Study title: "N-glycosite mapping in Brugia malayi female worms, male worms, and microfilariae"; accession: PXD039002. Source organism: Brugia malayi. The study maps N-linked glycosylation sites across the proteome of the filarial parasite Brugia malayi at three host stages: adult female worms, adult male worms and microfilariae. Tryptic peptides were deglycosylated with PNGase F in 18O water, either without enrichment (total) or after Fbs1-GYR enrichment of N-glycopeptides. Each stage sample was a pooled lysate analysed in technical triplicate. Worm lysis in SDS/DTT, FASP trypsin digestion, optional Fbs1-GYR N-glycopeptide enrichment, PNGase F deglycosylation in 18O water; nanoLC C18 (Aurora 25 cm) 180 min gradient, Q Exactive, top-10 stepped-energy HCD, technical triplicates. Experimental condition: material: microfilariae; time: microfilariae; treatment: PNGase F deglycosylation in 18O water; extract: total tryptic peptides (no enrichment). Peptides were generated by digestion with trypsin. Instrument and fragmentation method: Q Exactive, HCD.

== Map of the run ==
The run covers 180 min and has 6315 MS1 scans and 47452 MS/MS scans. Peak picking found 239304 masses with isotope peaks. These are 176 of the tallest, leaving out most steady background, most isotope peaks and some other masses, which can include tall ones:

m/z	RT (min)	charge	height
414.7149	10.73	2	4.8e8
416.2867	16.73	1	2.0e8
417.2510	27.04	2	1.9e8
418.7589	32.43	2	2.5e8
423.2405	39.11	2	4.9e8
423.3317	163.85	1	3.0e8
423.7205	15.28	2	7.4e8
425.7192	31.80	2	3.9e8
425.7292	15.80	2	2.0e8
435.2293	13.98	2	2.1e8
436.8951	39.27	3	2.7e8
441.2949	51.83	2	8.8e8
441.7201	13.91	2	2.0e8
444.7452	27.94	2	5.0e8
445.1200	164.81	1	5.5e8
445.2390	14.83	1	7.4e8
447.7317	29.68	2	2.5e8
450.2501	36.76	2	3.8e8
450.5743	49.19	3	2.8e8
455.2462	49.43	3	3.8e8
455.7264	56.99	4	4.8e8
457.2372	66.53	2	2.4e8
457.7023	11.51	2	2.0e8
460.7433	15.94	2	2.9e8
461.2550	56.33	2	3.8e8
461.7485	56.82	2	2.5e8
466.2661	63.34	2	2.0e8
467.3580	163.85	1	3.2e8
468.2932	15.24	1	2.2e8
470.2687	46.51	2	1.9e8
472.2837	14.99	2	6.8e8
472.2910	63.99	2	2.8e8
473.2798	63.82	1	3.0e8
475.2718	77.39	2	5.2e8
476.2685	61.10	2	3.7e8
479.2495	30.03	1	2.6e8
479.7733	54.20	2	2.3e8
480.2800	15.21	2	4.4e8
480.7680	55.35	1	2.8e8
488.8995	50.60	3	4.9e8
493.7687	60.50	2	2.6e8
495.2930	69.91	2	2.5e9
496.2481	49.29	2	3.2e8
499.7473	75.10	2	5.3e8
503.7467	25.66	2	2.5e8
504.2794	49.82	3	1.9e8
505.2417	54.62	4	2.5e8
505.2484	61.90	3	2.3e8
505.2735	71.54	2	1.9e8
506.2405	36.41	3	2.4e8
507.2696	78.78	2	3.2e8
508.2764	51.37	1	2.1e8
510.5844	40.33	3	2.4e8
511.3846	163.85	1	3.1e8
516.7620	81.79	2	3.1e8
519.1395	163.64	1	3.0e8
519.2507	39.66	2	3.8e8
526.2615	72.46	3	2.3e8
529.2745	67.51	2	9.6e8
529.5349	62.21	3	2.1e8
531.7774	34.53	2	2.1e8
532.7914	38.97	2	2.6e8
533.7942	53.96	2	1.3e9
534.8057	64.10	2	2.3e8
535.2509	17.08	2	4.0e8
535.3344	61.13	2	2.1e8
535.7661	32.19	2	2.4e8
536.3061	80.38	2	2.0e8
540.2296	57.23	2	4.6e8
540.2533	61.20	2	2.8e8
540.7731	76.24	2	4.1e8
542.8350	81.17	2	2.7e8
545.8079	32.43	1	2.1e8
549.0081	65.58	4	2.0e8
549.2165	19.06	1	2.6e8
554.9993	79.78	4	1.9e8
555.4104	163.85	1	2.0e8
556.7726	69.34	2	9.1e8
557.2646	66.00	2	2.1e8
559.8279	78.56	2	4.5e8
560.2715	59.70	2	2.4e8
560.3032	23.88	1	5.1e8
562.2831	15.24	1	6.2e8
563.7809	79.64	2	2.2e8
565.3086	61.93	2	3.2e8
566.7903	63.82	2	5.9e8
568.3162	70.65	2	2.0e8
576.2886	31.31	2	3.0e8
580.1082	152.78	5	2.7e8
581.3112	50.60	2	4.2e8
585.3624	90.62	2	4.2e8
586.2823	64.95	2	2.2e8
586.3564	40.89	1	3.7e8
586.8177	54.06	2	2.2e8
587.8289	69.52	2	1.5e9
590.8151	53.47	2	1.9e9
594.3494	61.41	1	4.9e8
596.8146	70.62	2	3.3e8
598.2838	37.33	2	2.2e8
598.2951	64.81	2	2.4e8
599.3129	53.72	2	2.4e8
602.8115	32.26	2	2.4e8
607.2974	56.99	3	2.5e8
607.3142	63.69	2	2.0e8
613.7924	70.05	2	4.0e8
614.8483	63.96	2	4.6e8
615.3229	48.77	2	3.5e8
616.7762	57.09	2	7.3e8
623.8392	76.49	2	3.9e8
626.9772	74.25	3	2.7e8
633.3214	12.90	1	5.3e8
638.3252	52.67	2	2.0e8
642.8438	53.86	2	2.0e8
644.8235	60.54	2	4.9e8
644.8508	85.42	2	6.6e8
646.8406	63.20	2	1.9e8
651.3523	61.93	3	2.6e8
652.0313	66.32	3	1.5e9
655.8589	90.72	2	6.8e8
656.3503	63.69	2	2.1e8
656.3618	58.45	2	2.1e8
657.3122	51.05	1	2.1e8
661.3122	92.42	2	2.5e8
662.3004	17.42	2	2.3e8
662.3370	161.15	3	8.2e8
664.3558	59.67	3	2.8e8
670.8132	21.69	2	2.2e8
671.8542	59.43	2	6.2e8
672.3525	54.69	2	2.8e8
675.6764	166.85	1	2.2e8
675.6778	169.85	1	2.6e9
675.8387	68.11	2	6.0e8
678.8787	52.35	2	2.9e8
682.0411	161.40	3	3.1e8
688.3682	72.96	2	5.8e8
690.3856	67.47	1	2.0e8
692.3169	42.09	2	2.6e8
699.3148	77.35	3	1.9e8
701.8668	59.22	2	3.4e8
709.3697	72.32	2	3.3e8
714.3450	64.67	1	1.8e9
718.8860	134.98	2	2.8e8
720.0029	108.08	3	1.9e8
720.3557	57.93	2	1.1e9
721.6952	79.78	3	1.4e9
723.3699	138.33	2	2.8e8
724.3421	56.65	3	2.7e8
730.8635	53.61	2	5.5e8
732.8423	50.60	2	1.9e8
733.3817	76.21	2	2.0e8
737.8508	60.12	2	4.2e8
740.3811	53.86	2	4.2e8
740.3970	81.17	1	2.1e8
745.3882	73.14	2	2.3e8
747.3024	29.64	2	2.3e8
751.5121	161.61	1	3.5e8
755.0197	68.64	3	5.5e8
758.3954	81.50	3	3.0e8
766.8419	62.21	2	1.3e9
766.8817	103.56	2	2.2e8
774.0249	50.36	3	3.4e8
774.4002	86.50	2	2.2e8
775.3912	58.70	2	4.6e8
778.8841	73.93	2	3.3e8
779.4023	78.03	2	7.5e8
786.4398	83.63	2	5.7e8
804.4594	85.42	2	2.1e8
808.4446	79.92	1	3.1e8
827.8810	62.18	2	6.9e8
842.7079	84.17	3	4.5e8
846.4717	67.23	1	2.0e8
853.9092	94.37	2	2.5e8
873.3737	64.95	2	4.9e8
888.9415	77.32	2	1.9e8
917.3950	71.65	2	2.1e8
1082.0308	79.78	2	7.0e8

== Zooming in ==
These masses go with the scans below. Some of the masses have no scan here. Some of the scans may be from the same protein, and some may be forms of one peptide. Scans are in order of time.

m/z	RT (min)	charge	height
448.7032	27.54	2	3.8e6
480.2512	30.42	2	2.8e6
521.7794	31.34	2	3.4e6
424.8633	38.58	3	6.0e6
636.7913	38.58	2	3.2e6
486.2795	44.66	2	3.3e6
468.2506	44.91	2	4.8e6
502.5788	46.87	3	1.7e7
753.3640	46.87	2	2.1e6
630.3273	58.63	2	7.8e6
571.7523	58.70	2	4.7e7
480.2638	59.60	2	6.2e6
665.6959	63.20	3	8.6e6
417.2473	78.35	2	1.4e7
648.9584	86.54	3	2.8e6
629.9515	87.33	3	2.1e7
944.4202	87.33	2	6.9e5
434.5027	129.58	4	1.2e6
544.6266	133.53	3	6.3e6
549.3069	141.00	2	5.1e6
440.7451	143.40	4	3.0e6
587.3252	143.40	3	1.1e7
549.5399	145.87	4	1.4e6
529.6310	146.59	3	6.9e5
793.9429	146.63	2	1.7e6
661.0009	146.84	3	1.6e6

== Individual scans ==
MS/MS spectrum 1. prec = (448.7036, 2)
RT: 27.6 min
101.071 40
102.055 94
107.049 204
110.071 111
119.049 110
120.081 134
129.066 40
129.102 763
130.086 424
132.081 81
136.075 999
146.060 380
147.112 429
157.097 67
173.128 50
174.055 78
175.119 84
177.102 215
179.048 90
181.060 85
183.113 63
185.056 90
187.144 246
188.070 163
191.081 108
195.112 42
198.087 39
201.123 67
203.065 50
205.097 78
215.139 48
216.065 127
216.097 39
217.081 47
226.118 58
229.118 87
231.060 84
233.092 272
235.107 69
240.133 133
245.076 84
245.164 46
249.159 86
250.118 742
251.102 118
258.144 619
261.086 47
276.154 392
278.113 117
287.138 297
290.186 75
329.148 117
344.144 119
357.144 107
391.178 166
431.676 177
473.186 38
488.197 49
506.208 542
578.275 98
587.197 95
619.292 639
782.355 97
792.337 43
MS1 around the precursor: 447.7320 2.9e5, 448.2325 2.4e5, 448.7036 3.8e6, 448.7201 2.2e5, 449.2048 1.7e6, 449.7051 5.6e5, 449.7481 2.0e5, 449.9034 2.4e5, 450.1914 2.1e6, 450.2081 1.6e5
Explained peaks:
Imm-Y	136.075
y1-H2O	129.102
a2	250.118
y5	619.292
y2-H2O	258.144
y4	506.208
y1	147.112
y1-NH3	130.086
y2	276.154
y3	391.178
internal LDD	344.144
b2	278.113
y6	782.355
Imm-E	102.055
internal LD	229.118
internal DD	231.060
internal DE	245.076
internal LD-CO	201.123
internal DD-CO	203.065
y4-H2O	488.197
b2-NH3	261.086
internal DE-CO	217.081
internal LDDE	473.186
Leading candidate: NYLDDEK, 0.99
From: Innexin (Bma-inx-13, A0A4E9FKJ5)

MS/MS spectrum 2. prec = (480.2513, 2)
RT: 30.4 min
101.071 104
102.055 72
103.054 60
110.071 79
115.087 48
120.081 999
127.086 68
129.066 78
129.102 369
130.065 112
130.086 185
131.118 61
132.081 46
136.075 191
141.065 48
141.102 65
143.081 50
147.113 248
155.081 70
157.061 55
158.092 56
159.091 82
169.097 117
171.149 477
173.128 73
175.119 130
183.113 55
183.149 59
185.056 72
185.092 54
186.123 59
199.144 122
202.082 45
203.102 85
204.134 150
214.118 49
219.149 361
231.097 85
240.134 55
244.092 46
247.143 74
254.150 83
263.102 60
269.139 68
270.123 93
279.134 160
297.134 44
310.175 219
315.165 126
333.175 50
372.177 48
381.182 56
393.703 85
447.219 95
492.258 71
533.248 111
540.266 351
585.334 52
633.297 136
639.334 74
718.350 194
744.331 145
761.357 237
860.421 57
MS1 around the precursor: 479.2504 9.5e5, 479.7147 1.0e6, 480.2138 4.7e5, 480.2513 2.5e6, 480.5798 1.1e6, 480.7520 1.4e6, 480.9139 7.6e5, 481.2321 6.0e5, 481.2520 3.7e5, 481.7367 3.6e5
Explained peaks:
a2	171.149
y1-H2O	129.102
y1	147.113
y6	761.357
b3-NH3	310.175
y1-NH3	130.086
y2	204.134
y6-NH3	744.331
y5	633.297
y3-H2O	315.165
b2	199.144
Imm-Q	101.071
y4	447.219
Imm-W	159.091
Imm-E	102.055
y2-H2O	186.123
y7	860.421
y6++	381.182
y3	333.175
y6-H2O++	372.177
Leading candidate: VVQWNEGK, 0.99
From: BMA-DDB-1, isoform e (Bma-ddb-1, A0A1P6C4B3)

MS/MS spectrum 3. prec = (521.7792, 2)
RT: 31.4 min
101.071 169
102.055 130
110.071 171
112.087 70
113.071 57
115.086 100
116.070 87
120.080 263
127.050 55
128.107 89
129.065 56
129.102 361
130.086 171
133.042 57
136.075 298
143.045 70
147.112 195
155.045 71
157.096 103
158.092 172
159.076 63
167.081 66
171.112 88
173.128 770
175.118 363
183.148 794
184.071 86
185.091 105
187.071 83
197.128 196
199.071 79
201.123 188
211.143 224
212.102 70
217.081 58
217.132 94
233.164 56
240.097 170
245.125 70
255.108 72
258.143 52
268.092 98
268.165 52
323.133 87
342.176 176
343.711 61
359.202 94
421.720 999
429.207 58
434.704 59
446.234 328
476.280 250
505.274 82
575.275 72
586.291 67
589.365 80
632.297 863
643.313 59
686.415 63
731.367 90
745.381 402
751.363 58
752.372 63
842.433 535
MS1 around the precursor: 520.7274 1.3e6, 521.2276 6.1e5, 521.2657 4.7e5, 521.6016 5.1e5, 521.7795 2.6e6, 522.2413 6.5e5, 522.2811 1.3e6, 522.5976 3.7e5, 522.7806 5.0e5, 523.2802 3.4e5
Explained peaks:
y8++	421.720
y6	632.297
internal PL-CO	183.148
a2	173.128
y8	842.433
y7	745.381
y1	175.118
y4	446.234
internal PL	211.143
internal VP	197.128
b2	201.123
y3-NH3	342.176
y1-NH3	158.092
Imm-E	102.055
internal SP	185.091
internal SP-CO	157.096
y3	359.202
internal LG	171.112
internal GE	187.071
internal ES-H2O	199.071
y5	575.275
Imm-R-NH3	112.087
y2-NH3	245.125
internal SP-H2O	167.081
internal GE-CO	159.076
internal ES	217.081
y4-NH3	429.207
internal PLG	268.165
Leading candidate: TVPLGESPSR, 0.99
From: BMA-DDB-1, isoform e (Bma-ddb-1, A0A1P6C4B3)

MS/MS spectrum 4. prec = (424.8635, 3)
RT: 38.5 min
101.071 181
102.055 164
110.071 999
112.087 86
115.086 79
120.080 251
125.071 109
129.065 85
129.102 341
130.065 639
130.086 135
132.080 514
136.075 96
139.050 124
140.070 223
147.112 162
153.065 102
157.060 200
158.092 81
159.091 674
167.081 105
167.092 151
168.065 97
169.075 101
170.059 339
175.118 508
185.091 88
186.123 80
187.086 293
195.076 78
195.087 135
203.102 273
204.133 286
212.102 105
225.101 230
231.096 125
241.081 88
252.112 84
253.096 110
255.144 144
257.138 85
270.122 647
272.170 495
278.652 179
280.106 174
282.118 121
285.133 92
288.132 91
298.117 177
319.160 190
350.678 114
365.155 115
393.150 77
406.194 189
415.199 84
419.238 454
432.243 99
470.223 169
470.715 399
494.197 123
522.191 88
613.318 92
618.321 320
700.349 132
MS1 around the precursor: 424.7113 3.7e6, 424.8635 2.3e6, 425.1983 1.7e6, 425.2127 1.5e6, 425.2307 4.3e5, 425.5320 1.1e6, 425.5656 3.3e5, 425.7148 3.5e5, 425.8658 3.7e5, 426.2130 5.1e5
Explained peaks:
Imm-H	110.071
Imm-W	159.091
y1	175.118
y2	272.170
y3	419.238
y8-NH3++	470.715
Imm-F	120.080
y7-H2O++	406.194
Imm-Q	101.071
y4++	278.652
b2-H2O	298.117
y8-H2O++	470.223
a1	102.055
internal GH-CO	167.092
y2-NH3	255.144
internal GH	195.087
y6	700.349
internal SGH	282.118
y6++	350.678
y5	613.318
internal HF	285.133
a2	288.132
Imm-R-NH3	112.087
internal HF-CO	257.138
y7++	415.199
y1-NH3	158.092
Leading candidate: EWQESGHFPR, 0.99
From: Innexin (Bma-inx-13, A0A4E9FKJ5)

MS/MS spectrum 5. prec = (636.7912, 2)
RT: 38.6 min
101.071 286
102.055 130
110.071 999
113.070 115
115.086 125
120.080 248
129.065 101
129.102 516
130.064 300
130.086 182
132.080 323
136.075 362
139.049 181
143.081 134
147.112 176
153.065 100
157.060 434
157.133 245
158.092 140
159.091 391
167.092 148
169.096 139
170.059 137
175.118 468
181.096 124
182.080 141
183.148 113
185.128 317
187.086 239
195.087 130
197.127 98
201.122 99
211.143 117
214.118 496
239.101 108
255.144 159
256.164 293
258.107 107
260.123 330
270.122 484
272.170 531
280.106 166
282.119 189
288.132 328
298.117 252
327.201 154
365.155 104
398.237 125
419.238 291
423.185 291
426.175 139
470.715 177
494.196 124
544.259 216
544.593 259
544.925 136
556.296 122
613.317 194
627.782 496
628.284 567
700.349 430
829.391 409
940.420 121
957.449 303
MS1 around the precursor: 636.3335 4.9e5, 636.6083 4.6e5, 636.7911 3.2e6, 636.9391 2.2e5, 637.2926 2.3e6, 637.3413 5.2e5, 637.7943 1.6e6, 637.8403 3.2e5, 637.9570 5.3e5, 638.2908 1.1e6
The same neutral mass as scan 4, in a different charge state and at about the same time. The peaks in common include that scan's y1, y2, y3, y5 and y6.
Explained peaks:
Imm-H	110.071
prec-H2O++ M+1	628.284
y2	272.170
prec-H2O++	627.782
y1	175.118
y6	700.349
y7	829.391
Imm-W	159.091
a2	288.132
y8	957.449
y3	419.238
Imm-Q	101.071
b2-H2O	298.117
Imm-F	120.080
y5	613.317
internal SGH	282.119
y8-NH3++	470.715
y2-NH3	255.144
internal GH-CO	167.092
y1-NH3	158.092
b3-H2O	426.175
a1	102.055
internal GH	195.087
y4	556.296
y8-NH3	940.420
internal QE	258.107
Leading candidate: EWQESGHFPR, 0.99
From: Innexin (Bma-inx-13, A0A4E9FKJ5)

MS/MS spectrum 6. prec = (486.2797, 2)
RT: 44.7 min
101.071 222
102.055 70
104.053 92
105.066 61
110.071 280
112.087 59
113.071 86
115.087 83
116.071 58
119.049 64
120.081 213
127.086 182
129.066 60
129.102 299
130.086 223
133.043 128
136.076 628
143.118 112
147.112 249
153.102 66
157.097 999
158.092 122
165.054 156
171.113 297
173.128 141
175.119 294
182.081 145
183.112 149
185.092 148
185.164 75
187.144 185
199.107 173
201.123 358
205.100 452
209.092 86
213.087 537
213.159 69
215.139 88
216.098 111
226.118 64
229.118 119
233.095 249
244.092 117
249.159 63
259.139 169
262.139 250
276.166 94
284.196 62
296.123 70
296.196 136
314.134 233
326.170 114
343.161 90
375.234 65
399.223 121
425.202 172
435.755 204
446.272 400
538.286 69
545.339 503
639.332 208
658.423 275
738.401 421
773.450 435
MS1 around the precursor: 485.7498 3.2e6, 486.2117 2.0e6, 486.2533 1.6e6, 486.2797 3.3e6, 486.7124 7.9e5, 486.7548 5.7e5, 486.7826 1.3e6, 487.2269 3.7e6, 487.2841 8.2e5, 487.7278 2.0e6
Explained peaks:
y5	545.339
y7	773.450
y4	446.272
a2	171.113
y1	175.119
y6	658.423
b3	314.134
y8++	435.755
b2	199.107
y2-NH3	259.139
y1-NH3	158.092
internal DIVA	399.223
internal PDI	326.170
y2	276.166
b3-H2O	296.123
y3	375.234
internal IVA	284.196
Imm-R-NH3	112.087
Leading candidate: TPDIVAVTR, 0.99
From: Glycogen debranching enzyme (Bma-agl-1, A0A4E9FDA3)

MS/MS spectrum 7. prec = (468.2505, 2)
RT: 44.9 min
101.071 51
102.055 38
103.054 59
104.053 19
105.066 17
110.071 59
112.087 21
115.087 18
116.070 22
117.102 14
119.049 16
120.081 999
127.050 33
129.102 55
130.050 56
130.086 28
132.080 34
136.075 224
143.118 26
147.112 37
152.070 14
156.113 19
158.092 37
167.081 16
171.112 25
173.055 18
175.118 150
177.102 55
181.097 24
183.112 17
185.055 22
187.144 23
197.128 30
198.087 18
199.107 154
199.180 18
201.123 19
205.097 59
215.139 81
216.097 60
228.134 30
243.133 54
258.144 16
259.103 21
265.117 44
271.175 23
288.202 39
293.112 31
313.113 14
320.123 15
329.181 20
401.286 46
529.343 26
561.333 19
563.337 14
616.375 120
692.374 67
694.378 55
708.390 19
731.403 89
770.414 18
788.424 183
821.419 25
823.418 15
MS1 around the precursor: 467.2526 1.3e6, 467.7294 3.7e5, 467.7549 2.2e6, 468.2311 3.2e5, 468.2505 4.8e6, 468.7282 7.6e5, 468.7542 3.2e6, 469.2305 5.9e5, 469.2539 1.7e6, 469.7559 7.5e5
Explained peaks:
Imm-F	120.081
y7	788.424
y1	175.118
y5	616.375
y6	731.403
internal SQ	216.097
b2	205.097
a2	177.102
Imm-Q	101.071
y3	401.286
y2	288.202
y1-NH3	158.092
y4	529.343
y2-NH3	271.175
Imm-R-NH3	112.087
internal SQL	329.181
y7-H2O	770.414
internal SQ-H2O	198.087
internal GD	173.055
b3	320.123
Leading candidate: FGDSQLIR, 0.99
From: BMA-DDB-1, isoform e (Bma-ddb-1, A0A1P6C4B3)

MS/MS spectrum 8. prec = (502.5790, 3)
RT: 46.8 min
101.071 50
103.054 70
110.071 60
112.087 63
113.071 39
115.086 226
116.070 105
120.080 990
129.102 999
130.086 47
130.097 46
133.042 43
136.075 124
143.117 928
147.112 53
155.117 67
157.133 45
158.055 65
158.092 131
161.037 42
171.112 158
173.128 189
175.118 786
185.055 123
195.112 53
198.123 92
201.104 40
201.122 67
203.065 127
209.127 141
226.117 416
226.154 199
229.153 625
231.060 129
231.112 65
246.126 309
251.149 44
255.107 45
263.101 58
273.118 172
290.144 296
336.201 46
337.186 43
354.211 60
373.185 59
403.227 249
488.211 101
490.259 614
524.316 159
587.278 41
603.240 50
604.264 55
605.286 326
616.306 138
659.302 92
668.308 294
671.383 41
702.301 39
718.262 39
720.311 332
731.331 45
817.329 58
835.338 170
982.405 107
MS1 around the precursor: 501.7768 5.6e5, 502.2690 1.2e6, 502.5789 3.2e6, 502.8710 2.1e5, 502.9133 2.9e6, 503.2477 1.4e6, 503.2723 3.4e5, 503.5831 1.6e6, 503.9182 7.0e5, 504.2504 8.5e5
Explained peaks:
Imm-F	120.080
a2	143.117
y1	175.118
y4	490.259
internal PQ	226.117
y6	720.311
y5	605.286
y2	290.144
y11++	668.308
y3	403.227
internal KP	226.154
internal SI-CO	173.128
y2-NH3	273.118
y7	835.338
b5	524.316
b2	171.112
y1-NH3	158.092
internal DD	231.060
internal DS	203.065
internal DS-H2O	185.055
y8	982.405
internal PQFD	488.211
y11-H2O++	659.302
internal PQ-CO	198.123
internal SI	201.122
Imm-R-NH3	112.087
internal KPQ	354.211
internal PQF	373.185
internal FD	263.101
y7-H2O	817.329
y10++	604.264
Imm-Q	101.071
internal PQFDD	603.240
y5-H2O	587.278
b6	671.383
internal PQFDDD	718.262
y6-H2O	702.301
Leading candidate: GLKPQFDDDSIDR, 0.99
From: Innexin (Bma-inx-13, A0A4E9FKJ5)

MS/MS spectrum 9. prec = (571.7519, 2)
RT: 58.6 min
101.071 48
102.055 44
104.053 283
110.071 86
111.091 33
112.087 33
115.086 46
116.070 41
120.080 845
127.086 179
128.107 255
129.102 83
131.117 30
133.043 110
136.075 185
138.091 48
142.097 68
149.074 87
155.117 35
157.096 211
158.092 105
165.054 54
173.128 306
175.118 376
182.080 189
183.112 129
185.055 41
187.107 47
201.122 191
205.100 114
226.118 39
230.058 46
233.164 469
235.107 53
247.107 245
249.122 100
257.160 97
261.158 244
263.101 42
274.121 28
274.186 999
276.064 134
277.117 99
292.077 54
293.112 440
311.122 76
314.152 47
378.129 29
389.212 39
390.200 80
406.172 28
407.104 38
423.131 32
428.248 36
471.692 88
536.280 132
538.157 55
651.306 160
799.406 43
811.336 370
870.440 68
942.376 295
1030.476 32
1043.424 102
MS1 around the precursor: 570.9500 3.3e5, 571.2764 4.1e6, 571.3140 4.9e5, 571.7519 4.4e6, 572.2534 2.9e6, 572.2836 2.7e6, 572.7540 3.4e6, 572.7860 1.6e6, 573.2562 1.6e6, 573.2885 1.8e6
Explained peaks:
y2	274.186
Imm-F	120.080
y1	175.118
y6	811.336
a2	173.128
y7	942.376
Imm-M	104.053
b2	201.122
y5	651.306
internal C[+57.0215]D	276.064
y4	536.280
b2-H2O	183.112
Imm-C(cam)	133.043
y1-NH3	158.092
y8	1043.424
y2-NH3	257.160
y7++	471.692
internal C[+57.0215]DFD	538.157
internal MC[+57.0215]	292.077
internal DF-CO	235.107
b3-H2O	314.152
internal DF	263.101
y3	389.212
internal MC[+57.0215]D	407.104
Imm-R-NH3	112.087
internal C[+57.0215]DF	423.131
internal DFD	378.129
y6++	406.172
Leading candidate: VTMC[+57.0215]DFDVR, 0.99
From: Innexin (Bma-inx-13, A0A4E9FKJ5)

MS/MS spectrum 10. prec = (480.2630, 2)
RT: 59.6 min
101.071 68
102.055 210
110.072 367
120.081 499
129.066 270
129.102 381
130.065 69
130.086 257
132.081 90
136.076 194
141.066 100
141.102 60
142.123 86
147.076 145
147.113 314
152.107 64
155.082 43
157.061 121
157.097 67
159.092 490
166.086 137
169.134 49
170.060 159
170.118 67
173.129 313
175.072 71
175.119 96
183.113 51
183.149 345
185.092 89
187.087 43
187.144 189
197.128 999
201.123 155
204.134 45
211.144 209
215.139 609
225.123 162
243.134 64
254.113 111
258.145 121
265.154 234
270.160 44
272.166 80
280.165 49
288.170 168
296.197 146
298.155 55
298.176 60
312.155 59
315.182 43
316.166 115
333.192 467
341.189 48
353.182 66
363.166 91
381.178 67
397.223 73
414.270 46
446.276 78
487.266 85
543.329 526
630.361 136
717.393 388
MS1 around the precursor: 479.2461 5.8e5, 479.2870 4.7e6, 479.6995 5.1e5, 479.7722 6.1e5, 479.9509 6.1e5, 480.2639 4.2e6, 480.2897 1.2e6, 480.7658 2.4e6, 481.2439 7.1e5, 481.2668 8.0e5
Explained peaks:
a2	215.139
y4	543.329
Imm-W	159.092
y2	333.192
y6	717.393
y1-H2O	129.102
y1	147.113
y1-NH3	130.086
a1	102.055
b2-H2O	225.123
y5	630.361
y2-NH3	316.166
y4++	272.166
y3	446.276
internal PLW	397.223
b2	243.134
internal SPL	298.176
b3-H2O	312.155
internal SPL-H2O	280.165
y2-H2O	315.182
Leading candidate: ELSSPLWK, 0.99
From: BMA-DDB-1, isoform e (Bma-ddb-1, A0A1P6C4B3)

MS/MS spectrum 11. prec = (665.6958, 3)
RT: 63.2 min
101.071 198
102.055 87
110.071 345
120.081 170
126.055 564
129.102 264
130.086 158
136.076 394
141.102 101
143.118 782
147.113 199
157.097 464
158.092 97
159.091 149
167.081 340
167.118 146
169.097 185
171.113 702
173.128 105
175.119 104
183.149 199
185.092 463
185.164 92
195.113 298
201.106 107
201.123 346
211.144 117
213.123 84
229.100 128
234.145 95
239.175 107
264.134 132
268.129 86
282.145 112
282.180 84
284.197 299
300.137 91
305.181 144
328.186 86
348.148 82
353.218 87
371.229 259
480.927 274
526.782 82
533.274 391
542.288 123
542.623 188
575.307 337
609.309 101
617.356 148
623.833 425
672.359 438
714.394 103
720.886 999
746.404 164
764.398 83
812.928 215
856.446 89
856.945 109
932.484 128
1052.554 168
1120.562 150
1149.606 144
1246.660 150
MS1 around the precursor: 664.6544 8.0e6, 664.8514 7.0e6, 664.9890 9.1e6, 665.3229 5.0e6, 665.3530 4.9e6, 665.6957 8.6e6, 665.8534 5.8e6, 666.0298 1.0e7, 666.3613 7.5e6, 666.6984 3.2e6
Explained peaks:
y14++	720.886
a2	143.118
b2	171.113
internal SP-CO	157.097
internal SP	185.092
y13++	672.359
y12++	623.833
y5	533.274
internal LS	201.123
Imm-H	110.071
internal SP-H2O	167.081
y11++	575.307
b3	284.197
internal PP	195.113
y1-H2O	129.102
b4	371.229
y16++	812.928
y1	147.113
internal PA	169.097
y10	1052.554
y1-NH3	130.086
y12	1246.660
internal PP-CO	167.118
y3	305.181
y11	1149.606
internal PSP-H2O	264.134
internal PM	229.100
internal PSP	282.145
y17++ M+1	856.945
internal PM-CO	201.106
internal LS-CO	173.128
internal PA-CO	141.102
y2	234.145
internal PMA	300.137
y17++	856.446
b4-H2O	353.218
internal PAL	282.180
y15++	764.398
y10++	526.782
Leading candidate: AVLSPSPPPPPALTHPMASK, 0.99
From: Innexin (Bma-inx-13, A0A4E9FKJ5)

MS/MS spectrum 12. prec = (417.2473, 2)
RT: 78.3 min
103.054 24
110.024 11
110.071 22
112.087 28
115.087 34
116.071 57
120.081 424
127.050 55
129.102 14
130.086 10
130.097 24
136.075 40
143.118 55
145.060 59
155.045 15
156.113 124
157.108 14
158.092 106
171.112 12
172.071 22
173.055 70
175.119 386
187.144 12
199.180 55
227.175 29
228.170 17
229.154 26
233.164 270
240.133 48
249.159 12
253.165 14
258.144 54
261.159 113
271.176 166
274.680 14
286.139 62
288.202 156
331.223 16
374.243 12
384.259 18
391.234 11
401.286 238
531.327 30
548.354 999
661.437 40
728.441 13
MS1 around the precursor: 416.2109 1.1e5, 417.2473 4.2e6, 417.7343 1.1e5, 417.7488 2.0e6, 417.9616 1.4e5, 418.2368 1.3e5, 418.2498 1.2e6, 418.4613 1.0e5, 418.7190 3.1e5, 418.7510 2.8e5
Explained peaks:
y4	548.354
Imm-F	120.081
y1	175.119
internal IF-CO	233.164
y3	401.286
y2-NH3	271.176
y2	288.202
internal IF	261.159
y1-NH3	158.092
b2	173.055
b3	286.139
a2	145.060
internal GI-CO	143.118
internal IL-CO	199.180
a3	258.144
y5	661.437
y4-NH3	531.327
internal IL	227.175
Imm-R-NH3	112.087
y3-NH3	384.259
y5++	331.223
b2-H2O	155.045
y4++	274.680
y1-H2O	157.108
internal IFI	374.243
internal GI	171.112
Leading candidate: DGIFILR, 0.99
From: Innexin (Bma-inx-13, A0A4E9FKJ5)

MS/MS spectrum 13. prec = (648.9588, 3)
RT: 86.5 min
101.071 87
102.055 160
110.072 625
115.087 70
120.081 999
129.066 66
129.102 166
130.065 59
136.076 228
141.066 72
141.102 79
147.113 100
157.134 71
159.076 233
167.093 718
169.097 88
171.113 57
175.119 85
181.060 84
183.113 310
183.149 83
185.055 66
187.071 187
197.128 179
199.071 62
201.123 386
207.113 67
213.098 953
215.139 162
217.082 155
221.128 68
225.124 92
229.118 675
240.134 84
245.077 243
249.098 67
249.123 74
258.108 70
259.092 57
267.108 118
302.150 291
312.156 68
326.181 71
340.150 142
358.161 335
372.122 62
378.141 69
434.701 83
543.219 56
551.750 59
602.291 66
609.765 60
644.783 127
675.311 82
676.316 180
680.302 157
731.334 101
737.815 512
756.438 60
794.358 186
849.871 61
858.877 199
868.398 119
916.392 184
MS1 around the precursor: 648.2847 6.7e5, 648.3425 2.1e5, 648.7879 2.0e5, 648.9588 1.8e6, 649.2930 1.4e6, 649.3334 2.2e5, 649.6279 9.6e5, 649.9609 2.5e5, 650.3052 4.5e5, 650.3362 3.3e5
Explained peaks:
Imm-F	120.081
y1	213.098
b2	229.118
Imm-H	110.072
y12++	737.815
a2	201.123
b3	358.161
internal DE	245.077
internal DA-CO	159.076
y14++	858.877
internal DA	187.071
y13++	794.358
y15++	916.392
Imm-E	102.055
y11++	680.302
internal DE-CO	217.082
b3-H2O	340.150
y10++	644.783
y6	868.398
internal HE	267.108
y5	731.334
y6++	434.701
y2	326.181
internal DAA	258.108
internal HE-H2O	249.098
y4	602.291
y14-H2O++	849.871
y8++	551.750
internal EE	259.092
internal FHEE	543.219
Leading candidate: LDEIDAADSFHEEFLH[+57.0215], 0.90
From: Innexin (Bma-inx-13, A0A4E9FKJ5)

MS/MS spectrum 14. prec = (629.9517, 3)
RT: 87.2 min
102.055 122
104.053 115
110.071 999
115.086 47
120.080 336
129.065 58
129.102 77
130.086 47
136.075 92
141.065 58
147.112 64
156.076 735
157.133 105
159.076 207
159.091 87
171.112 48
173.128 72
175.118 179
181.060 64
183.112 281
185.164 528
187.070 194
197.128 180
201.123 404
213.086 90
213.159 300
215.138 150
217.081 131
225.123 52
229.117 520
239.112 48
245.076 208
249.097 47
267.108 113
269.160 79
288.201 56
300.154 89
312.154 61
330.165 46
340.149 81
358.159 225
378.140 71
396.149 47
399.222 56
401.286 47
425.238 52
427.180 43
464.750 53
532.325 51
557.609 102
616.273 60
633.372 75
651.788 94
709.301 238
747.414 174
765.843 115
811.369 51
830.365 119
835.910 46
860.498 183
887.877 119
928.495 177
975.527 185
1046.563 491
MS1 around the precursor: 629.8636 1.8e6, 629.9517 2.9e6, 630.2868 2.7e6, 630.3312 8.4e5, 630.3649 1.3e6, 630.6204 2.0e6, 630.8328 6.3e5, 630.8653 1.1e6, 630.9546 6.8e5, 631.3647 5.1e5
Compared with scan 13, the neutral mass is about 57.02 Da lighter. The peaks in common include that scan's b2 and b3. Shifted by that mass, divided by the ion's charge: scan 13's y1 to 156.076, y2 to 269.160, y6 to 811.369, y10++ to 616.273, y11++ to 651.788.
Explained peaks:
Imm-H	110.071
y1	156.076
b2	229.117
a2	201.123
Imm-F	120.080
y12++	709.301
b3	358.159
internal DE	245.076
internal DA-CO	159.076
internal DA	187.070
internal DE-CO	217.081
Imm-E	102.055
y15++	887.877
y14++	830.365
y13++	765.843
internal HE	267.108
y11++	651.788
internal IDA	300.154
b3-H2O	340.149
y2	269.160
internal HEE-H2O	378.140
y10++	616.273
y6	811.369
internal HE-CO	239.112
internal HEE	396.149
internal HE-H2O	249.097
a3	330.165
Leading candidate: LDEIDAADSFHEEFLH, 0.99
From: Innexin (Bma-inx-13, A0A4E9FKJ5)

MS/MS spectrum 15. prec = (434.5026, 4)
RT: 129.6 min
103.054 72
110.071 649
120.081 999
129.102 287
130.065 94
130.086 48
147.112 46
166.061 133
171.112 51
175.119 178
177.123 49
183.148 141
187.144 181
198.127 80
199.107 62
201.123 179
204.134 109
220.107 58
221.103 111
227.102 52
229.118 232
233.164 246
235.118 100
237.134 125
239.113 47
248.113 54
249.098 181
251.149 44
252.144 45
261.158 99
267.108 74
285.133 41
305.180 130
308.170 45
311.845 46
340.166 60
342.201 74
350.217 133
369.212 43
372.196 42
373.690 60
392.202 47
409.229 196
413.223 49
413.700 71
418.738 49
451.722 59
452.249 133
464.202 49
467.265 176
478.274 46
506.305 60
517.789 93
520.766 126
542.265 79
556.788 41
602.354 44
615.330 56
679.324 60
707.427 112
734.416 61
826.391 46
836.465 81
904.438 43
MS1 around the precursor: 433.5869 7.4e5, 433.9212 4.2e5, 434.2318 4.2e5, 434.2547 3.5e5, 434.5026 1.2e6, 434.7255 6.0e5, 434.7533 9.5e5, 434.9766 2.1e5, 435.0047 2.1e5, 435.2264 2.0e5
Explained peaks:
Imm-F	120.081
Imm-H	110.071
internal LF-CO	233.164
b2	229.118
y3	409.229
a2	201.123
y1	175.119
y8++	467.265
y6	707.427
internal PH	235.118
internal LF	261.158
y9++	517.789
y7	836.465
b3	342.201
internal TP	199.107
internal PE	227.102
internal GL	171.112
y7++	418.738
y3-NH3	392.202
y8+++	311.845
b5	602.354
Leading candidate: VELFLVTPEGLKPHR, 0.99
From: BMA-DDB-1, isoform e (Bma-ddb-1, A0A1P6C4B3)
Probable second peptide in the scan: VHLVGLDIFTGK (3+, m/z 433.59): y1 147.112, y2 204.134, b2 237.134, y3 305.180, b3 350.217, y4 452.249, b5 506.305, b7 734.416

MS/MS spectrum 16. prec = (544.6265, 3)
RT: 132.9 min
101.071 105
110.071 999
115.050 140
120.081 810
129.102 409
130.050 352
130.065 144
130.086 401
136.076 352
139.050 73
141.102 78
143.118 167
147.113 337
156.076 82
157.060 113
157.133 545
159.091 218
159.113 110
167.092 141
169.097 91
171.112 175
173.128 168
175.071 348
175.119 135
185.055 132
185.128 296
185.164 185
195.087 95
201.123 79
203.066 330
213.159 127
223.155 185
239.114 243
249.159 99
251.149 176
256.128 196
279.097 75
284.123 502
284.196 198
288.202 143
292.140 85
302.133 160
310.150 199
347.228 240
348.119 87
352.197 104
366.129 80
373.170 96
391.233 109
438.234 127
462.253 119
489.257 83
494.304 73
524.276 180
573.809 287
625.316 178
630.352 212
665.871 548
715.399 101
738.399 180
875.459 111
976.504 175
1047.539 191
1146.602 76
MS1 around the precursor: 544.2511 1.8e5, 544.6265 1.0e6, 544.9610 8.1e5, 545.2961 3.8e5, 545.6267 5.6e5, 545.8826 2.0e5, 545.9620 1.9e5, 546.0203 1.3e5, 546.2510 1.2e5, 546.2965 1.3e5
Explained peaks:
Imm-H	110.071
y12++	665.871
internal AI-CO	157.133
b3-H2O	284.123
y1-H2O	129.102
y1-NH3	130.086
Imm-Y	136.076
a2	175.071
y1	147.113
b2	203.066
internal AI	185.128
y10++	573.809
internal TH	239.114
y3	347.228
y11++	630.352
internal ATH	310.150
internal VAI	284.196
y9	1047.539
internal IV-CO	185.164
internal HI-CO	223.155
y9++	524.276
y6	738.399
y5	625.316
internal HI	251.149
internal VA	171.112
y8	976.504
internal SL-CO	173.128
internal VA-CO	143.118
b3	302.133
b2-H2O	185.055
internal IV	213.159
y7++	438.234
y4	462.253
y7	875.459
internal THI	352.197
y13++	715.399
b4	373.170
internal YDS-H2O	348.119
internal ATH-H2O	292.140
internal YDS	366.129
internal SL	201.123
y10	1146.602
internal YD	279.097
Leading candidate: DSVAIVATHIYDSLK, 0.99
From: Innexin (Bma-inx-13, A0A4E9FKJ5)

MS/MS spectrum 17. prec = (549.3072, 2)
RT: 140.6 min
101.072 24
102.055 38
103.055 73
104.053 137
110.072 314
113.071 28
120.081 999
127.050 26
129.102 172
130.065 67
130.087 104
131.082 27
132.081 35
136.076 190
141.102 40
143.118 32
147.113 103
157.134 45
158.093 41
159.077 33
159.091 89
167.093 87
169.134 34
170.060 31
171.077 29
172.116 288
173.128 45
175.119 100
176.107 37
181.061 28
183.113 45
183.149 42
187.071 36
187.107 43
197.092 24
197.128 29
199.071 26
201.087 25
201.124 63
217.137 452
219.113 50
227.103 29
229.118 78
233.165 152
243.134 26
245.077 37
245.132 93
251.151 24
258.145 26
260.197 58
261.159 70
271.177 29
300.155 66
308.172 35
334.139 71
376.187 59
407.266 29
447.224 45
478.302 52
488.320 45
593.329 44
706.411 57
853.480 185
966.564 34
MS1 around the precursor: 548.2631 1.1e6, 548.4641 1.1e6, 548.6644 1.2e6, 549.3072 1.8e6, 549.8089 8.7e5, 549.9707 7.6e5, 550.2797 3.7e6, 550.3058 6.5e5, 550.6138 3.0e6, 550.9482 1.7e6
Explained peaks:
Imm-F	120.081
a2	217.137
y7	853.480
y1-H2O	129.102
internal LF-CO	233.165
Imm-M	104.053
y1-NH3	130.087
y1	147.113
b2	245.132
internal LD	229.118
internal DAF	334.139
internal LF	261.159
internal LDA	300.155
internal LD-CO	201.124
internal FLD	376.187
y2	260.197
y6	706.411
y4	478.302
internal AF	219.113
internal FLDA	447.224
y5	593.329
internal DA	187.071
y8	966.564
internal DA-CO	159.077
y3	407.266
Leading candidate: MLFLDAFLK, 0.99
From: Innexin (Bma-inx-13, A0A4E9FKJ5)

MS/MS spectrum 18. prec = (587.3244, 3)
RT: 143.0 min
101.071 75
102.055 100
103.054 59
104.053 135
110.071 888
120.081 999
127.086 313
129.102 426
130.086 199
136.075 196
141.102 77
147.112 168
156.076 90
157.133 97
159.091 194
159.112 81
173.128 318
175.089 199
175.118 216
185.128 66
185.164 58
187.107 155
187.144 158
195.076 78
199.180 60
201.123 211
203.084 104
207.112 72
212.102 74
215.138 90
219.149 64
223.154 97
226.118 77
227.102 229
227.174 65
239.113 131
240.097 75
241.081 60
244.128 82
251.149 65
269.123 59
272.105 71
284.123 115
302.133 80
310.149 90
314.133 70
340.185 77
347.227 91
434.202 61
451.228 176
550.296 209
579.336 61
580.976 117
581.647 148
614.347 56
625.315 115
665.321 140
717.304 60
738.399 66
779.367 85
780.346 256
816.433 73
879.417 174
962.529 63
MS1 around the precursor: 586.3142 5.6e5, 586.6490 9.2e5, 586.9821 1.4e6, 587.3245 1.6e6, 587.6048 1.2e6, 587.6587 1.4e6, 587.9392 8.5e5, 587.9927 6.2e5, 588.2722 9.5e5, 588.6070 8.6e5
Against scan 16, this peptide measures about 128.09 Da heavier. The peaks in common include that scan's y1, y3, y5 and y6.
Explained peaks:
Imm-H	110.071
y1-H2O	129.102
b2-NH3	227.102
y1-NH3	130.086
Imm-Y	136.075
y1	147.112
prec-NH3+++	581.647
y5	625.315
internal DSV-H2O	284.123
y3	347.227
internal ATH	310.149
b2	244.128
internal DSV	302.133
b2-H2O	226.118
y15++	816.433
b3-NH3	314.133
y6	738.399
b6	614.347
Leading candidate: KDSVAIVATHIYDSLK, 0.90
From: Innexin (Bma-inx-13, A0A4E9FKJ5)

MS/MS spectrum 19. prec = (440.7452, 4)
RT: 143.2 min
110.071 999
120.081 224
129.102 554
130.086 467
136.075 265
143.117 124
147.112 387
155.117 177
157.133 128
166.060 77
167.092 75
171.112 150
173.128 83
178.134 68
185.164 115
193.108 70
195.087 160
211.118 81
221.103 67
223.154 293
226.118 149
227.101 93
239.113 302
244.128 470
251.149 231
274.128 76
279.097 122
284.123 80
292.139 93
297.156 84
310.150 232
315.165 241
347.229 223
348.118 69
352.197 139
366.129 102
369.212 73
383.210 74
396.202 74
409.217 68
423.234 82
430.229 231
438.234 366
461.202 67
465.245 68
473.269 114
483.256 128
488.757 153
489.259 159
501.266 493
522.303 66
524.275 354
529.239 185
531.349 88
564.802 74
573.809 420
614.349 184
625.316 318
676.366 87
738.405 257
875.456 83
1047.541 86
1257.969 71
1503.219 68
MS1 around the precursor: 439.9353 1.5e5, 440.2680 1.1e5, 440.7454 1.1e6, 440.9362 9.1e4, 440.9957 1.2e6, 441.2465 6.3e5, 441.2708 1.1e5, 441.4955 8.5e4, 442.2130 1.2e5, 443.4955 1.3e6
The same neutral mass as scan 18, at another charge and at about the same time. Recurring here: that scan's b2, b6, y1, y3, y5 and y6.
Explained peaks:
Imm-H	110.071
y1-H2O	129.102
b5	501.266
b2	244.128
y1-NH3	130.086
y10++	573.809
y1	147.112
y7++	438.234
y9++	524.275
y5	625.316
internal TH	239.113
internal HI-CO	223.154
Imm-Y	136.075
y6	738.405
internal ATH	310.150
internal HI	251.149
b4	430.229
y3	347.229
internal HIYD	529.239
b6	614.349
y8++ M+1	489.259
y8++	488.757
internal VA	171.112
b2-H2O	226.118
internal THI	352.197
b5-H2O	483.256
internal VA-CO	143.117
internal YD	279.097
a5	473.269
internal YDS	366.129
internal ATH-H2O	292.139
b2-NH3	227.101
y9	1047.541
y7	875.456
internal ATHI	423.234
internal TH-CO	211.118
y10-H2O++	564.802
internal YDS-H2O	348.118
internal VATH	409.217
internal TH-H2O	221.103
Leading candidate: KDSVAIVATHIYDSLK, 0.99
From: Innexin (Bma-inx-13, A0A4E9FKJ5)

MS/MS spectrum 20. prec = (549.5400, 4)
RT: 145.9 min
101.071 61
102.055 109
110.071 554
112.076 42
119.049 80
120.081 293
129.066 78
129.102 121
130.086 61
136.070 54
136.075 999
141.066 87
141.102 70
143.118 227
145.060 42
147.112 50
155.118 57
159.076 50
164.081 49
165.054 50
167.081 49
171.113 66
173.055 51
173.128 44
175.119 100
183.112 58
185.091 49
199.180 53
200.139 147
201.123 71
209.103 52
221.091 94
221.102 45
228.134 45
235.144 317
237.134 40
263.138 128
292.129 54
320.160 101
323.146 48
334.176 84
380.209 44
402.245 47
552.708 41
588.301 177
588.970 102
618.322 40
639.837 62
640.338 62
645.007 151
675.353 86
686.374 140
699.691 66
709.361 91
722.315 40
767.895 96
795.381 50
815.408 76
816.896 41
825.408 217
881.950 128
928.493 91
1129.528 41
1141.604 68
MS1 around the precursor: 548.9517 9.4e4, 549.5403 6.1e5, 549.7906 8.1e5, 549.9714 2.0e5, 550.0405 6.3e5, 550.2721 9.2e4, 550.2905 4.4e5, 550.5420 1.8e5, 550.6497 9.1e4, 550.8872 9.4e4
Explained peaks:
Imm-Y	136.075
Imm-H	110.071
a2	235.144
Imm-F	120.081
internal GL-CO	143.118
y14++	825.408
y15+++	588.301
y17+++	645.007
internal IN-CO	200.139
y5	686.374
b2	263.138
y15++	881.950
Imm-E	102.055
b3	320.160
y1	175.119
y13++	767.895
internal YG	221.091
y7	928.493
y11++	675.353
internal YGL	334.176
y6	815.408
y9	1141.604
internal GL	171.113
y10++	639.837
y10++ M+1	640.338
Imm-Q	101.071
internal AH	209.103
internal DG	173.055
internal AHN	323.146
y3	402.245
internal IN	228.134
internal DG-CO	145.060
y14-NH3++	816.896
Leading candidate: VYGLLDGQAHNVLEHFINR, 0.99
From: Innexin (Bma-inx-13, A0A4E9FKJ5)

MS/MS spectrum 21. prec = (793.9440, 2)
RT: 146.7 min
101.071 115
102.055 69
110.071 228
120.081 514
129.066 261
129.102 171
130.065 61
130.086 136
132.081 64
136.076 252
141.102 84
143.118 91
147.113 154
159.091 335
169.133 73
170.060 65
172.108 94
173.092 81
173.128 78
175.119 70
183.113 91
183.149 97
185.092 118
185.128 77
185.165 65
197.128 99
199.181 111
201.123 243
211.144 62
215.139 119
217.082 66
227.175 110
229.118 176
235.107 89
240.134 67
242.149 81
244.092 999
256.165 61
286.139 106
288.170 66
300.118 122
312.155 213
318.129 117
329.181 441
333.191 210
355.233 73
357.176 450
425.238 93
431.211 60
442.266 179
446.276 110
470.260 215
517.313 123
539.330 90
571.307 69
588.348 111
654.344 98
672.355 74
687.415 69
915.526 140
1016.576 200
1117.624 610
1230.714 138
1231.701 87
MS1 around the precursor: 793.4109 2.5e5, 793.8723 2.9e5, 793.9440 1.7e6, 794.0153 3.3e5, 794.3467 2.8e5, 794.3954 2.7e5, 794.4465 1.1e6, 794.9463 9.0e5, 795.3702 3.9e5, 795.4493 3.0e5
Explained peaks:
b3	244.092
y10	1117.624
b4	357.176
a4	329.181
Imm-W	159.091
b2	129.066
internal DL-CO	201.123
b5	470.260
y2	333.191
y9	1016.576
a5	442.266
internal DL	229.118
y1-H2O	129.102
y1	147.113
y8	915.526
y11	1230.714
y1-NH3	130.086
y4	517.313
internal TTD-H2O	300.118
internal IT	215.139
internal TTD	318.129
a2	101.071
y5	588.348
internal LI-CO	199.181
y3	446.276
internal LI	227.175
internal GDL	286.139
internal IT-H2O	197.128
b7-H2O	654.344
internal VAA	242.149
internal AL	185.128
b7	672.355
internal IVAA	355.233
b6	571.307
y6	687.415
internal TD	217.082
internal AAL	256.165
internal ITTD	431.211
Leading candidate: AGDLITTDIVAALWK, 0.99
From: Innexin (Bma-inx-13, A0A4E9FKJ5)

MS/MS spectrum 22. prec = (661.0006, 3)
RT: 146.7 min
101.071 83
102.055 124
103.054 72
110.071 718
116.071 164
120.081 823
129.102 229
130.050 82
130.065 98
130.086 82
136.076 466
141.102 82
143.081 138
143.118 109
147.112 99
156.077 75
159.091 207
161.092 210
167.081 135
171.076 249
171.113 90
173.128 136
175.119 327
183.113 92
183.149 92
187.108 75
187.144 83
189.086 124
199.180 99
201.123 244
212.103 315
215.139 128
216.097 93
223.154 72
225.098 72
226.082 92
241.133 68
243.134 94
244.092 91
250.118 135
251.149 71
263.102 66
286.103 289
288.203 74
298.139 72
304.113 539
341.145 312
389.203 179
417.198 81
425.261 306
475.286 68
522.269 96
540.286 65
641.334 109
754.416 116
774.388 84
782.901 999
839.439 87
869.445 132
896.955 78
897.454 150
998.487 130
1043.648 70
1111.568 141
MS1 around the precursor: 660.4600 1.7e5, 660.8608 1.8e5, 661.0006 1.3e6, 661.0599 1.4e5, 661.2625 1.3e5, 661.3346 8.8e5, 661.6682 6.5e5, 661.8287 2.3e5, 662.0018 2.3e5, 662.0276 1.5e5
Explained peaks:
y13++	782.901
Imm-H	110.071
b3	304.113
y1	175.119
internal PN	212.103
internal PNE	341.145
y3	425.261
b3-H2O	286.103
b2-H2O	171.076
a2	161.092
a4	389.203
y15++ M+1	897.454
y9	1111.568
y7	869.445
y8	998.487
internal IT	215.139
b2	189.086
Imm-E	102.055
y6	754.416
y5	641.334
internal EL	243.134
internal NE-CO	216.097
internal NE-H2O	226.082
internal NE	244.092
y14++	839.439
y13-NH3++	774.388
internal IT-CO	187.144
b4	417.198
y15++	896.955
y2	288.203
internal HI-CO	223.154
internal HI	251.149
y4	540.286
Leading candidate: TSDIPNELLEDITDHIR, 0.99
From: E3 UFM1-protein ligase 1 homolog (bma-ufl-1, A0A0K0J465)

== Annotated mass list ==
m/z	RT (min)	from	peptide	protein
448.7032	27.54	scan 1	NYLDDEK	Bma-inx-13
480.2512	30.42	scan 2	VVQWNEGK	Bma-ddb-1
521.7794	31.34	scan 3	TVPLGESPSR	Bma-ddb-1
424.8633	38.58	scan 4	EWQESGHFPR	Bma-inx-13
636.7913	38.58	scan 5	EWQESGHFPR	Bma-inx-13
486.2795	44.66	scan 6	TPDIVAVTR	Bma-agl-1
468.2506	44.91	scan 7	FGDSQLIR	Bma-ddb-1
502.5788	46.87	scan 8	GLKPQFDDDSIDR	Bma-inx-13
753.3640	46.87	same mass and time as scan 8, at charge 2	GLKPQFDDDSIDR	Bma-inx-13
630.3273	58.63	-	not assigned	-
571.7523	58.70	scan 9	VTMC[+57.0215]DFDVR	Bma-inx-13
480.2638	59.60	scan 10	ELSSPLWK	Bma-ddb-1
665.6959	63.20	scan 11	AVLSPSPPPPPALTHPMASK	Bma-inx-13
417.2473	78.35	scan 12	DGIFILR	Bma-inx-13
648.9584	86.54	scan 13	LDEIDAADSFHEEFLH[+57.0215]	Bma-inx-13
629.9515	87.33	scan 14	LDEIDAADSFHEEFLH	Bma-inx-13
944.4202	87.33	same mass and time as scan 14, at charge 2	LDEIDAADSFHEEFLH	Bma-inx-13
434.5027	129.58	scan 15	VELFLVTPEGLKPHR	Bma-ddb-1
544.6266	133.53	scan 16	DSVAIVATHIYDSLK	Bma-inx-13
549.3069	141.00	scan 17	MLFLDAFLK	Bma-inx-13
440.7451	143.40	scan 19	KDSVAIVATHIYDSLK	Bma-inx-13
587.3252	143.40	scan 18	KDSVAIVATHIYDSLK	Bma-inx-13
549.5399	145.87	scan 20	VYGLLDGQAHNVLEHFINR	Bma-inx-13
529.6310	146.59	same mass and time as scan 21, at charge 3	AGDLITTDIVAALWK	Bma-inx-13
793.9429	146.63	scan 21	AGDLITTDIVAALWK	Bma-inx-13
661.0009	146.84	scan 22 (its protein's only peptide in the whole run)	TSDIPNELLEDITDHIR	bma-ufl-1 (rests on one peptide)

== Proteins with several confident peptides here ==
- Scans 1, 4, 5, 8, 9, 11, 12, 13, 14, 16, 17, 18, 19, 20 and 21: 12 peptides of Innexin (Bma-inx-13, A0A4E9FKJ5). These scans cover residues 1-22, 149-164, 231-249, 314-332, 337-343, 349-370 and 373-408 of its 408 residues.
- Scans 2, 3, 7, 10 and 15: 5 peptides of BMA-DDB-1, isoform e (Bma-ddb-1, A0A1P6C4B3). These scans cover residues 39-53, 138-145, 196-203, 331-338 and 715-724 of its 1146 residues.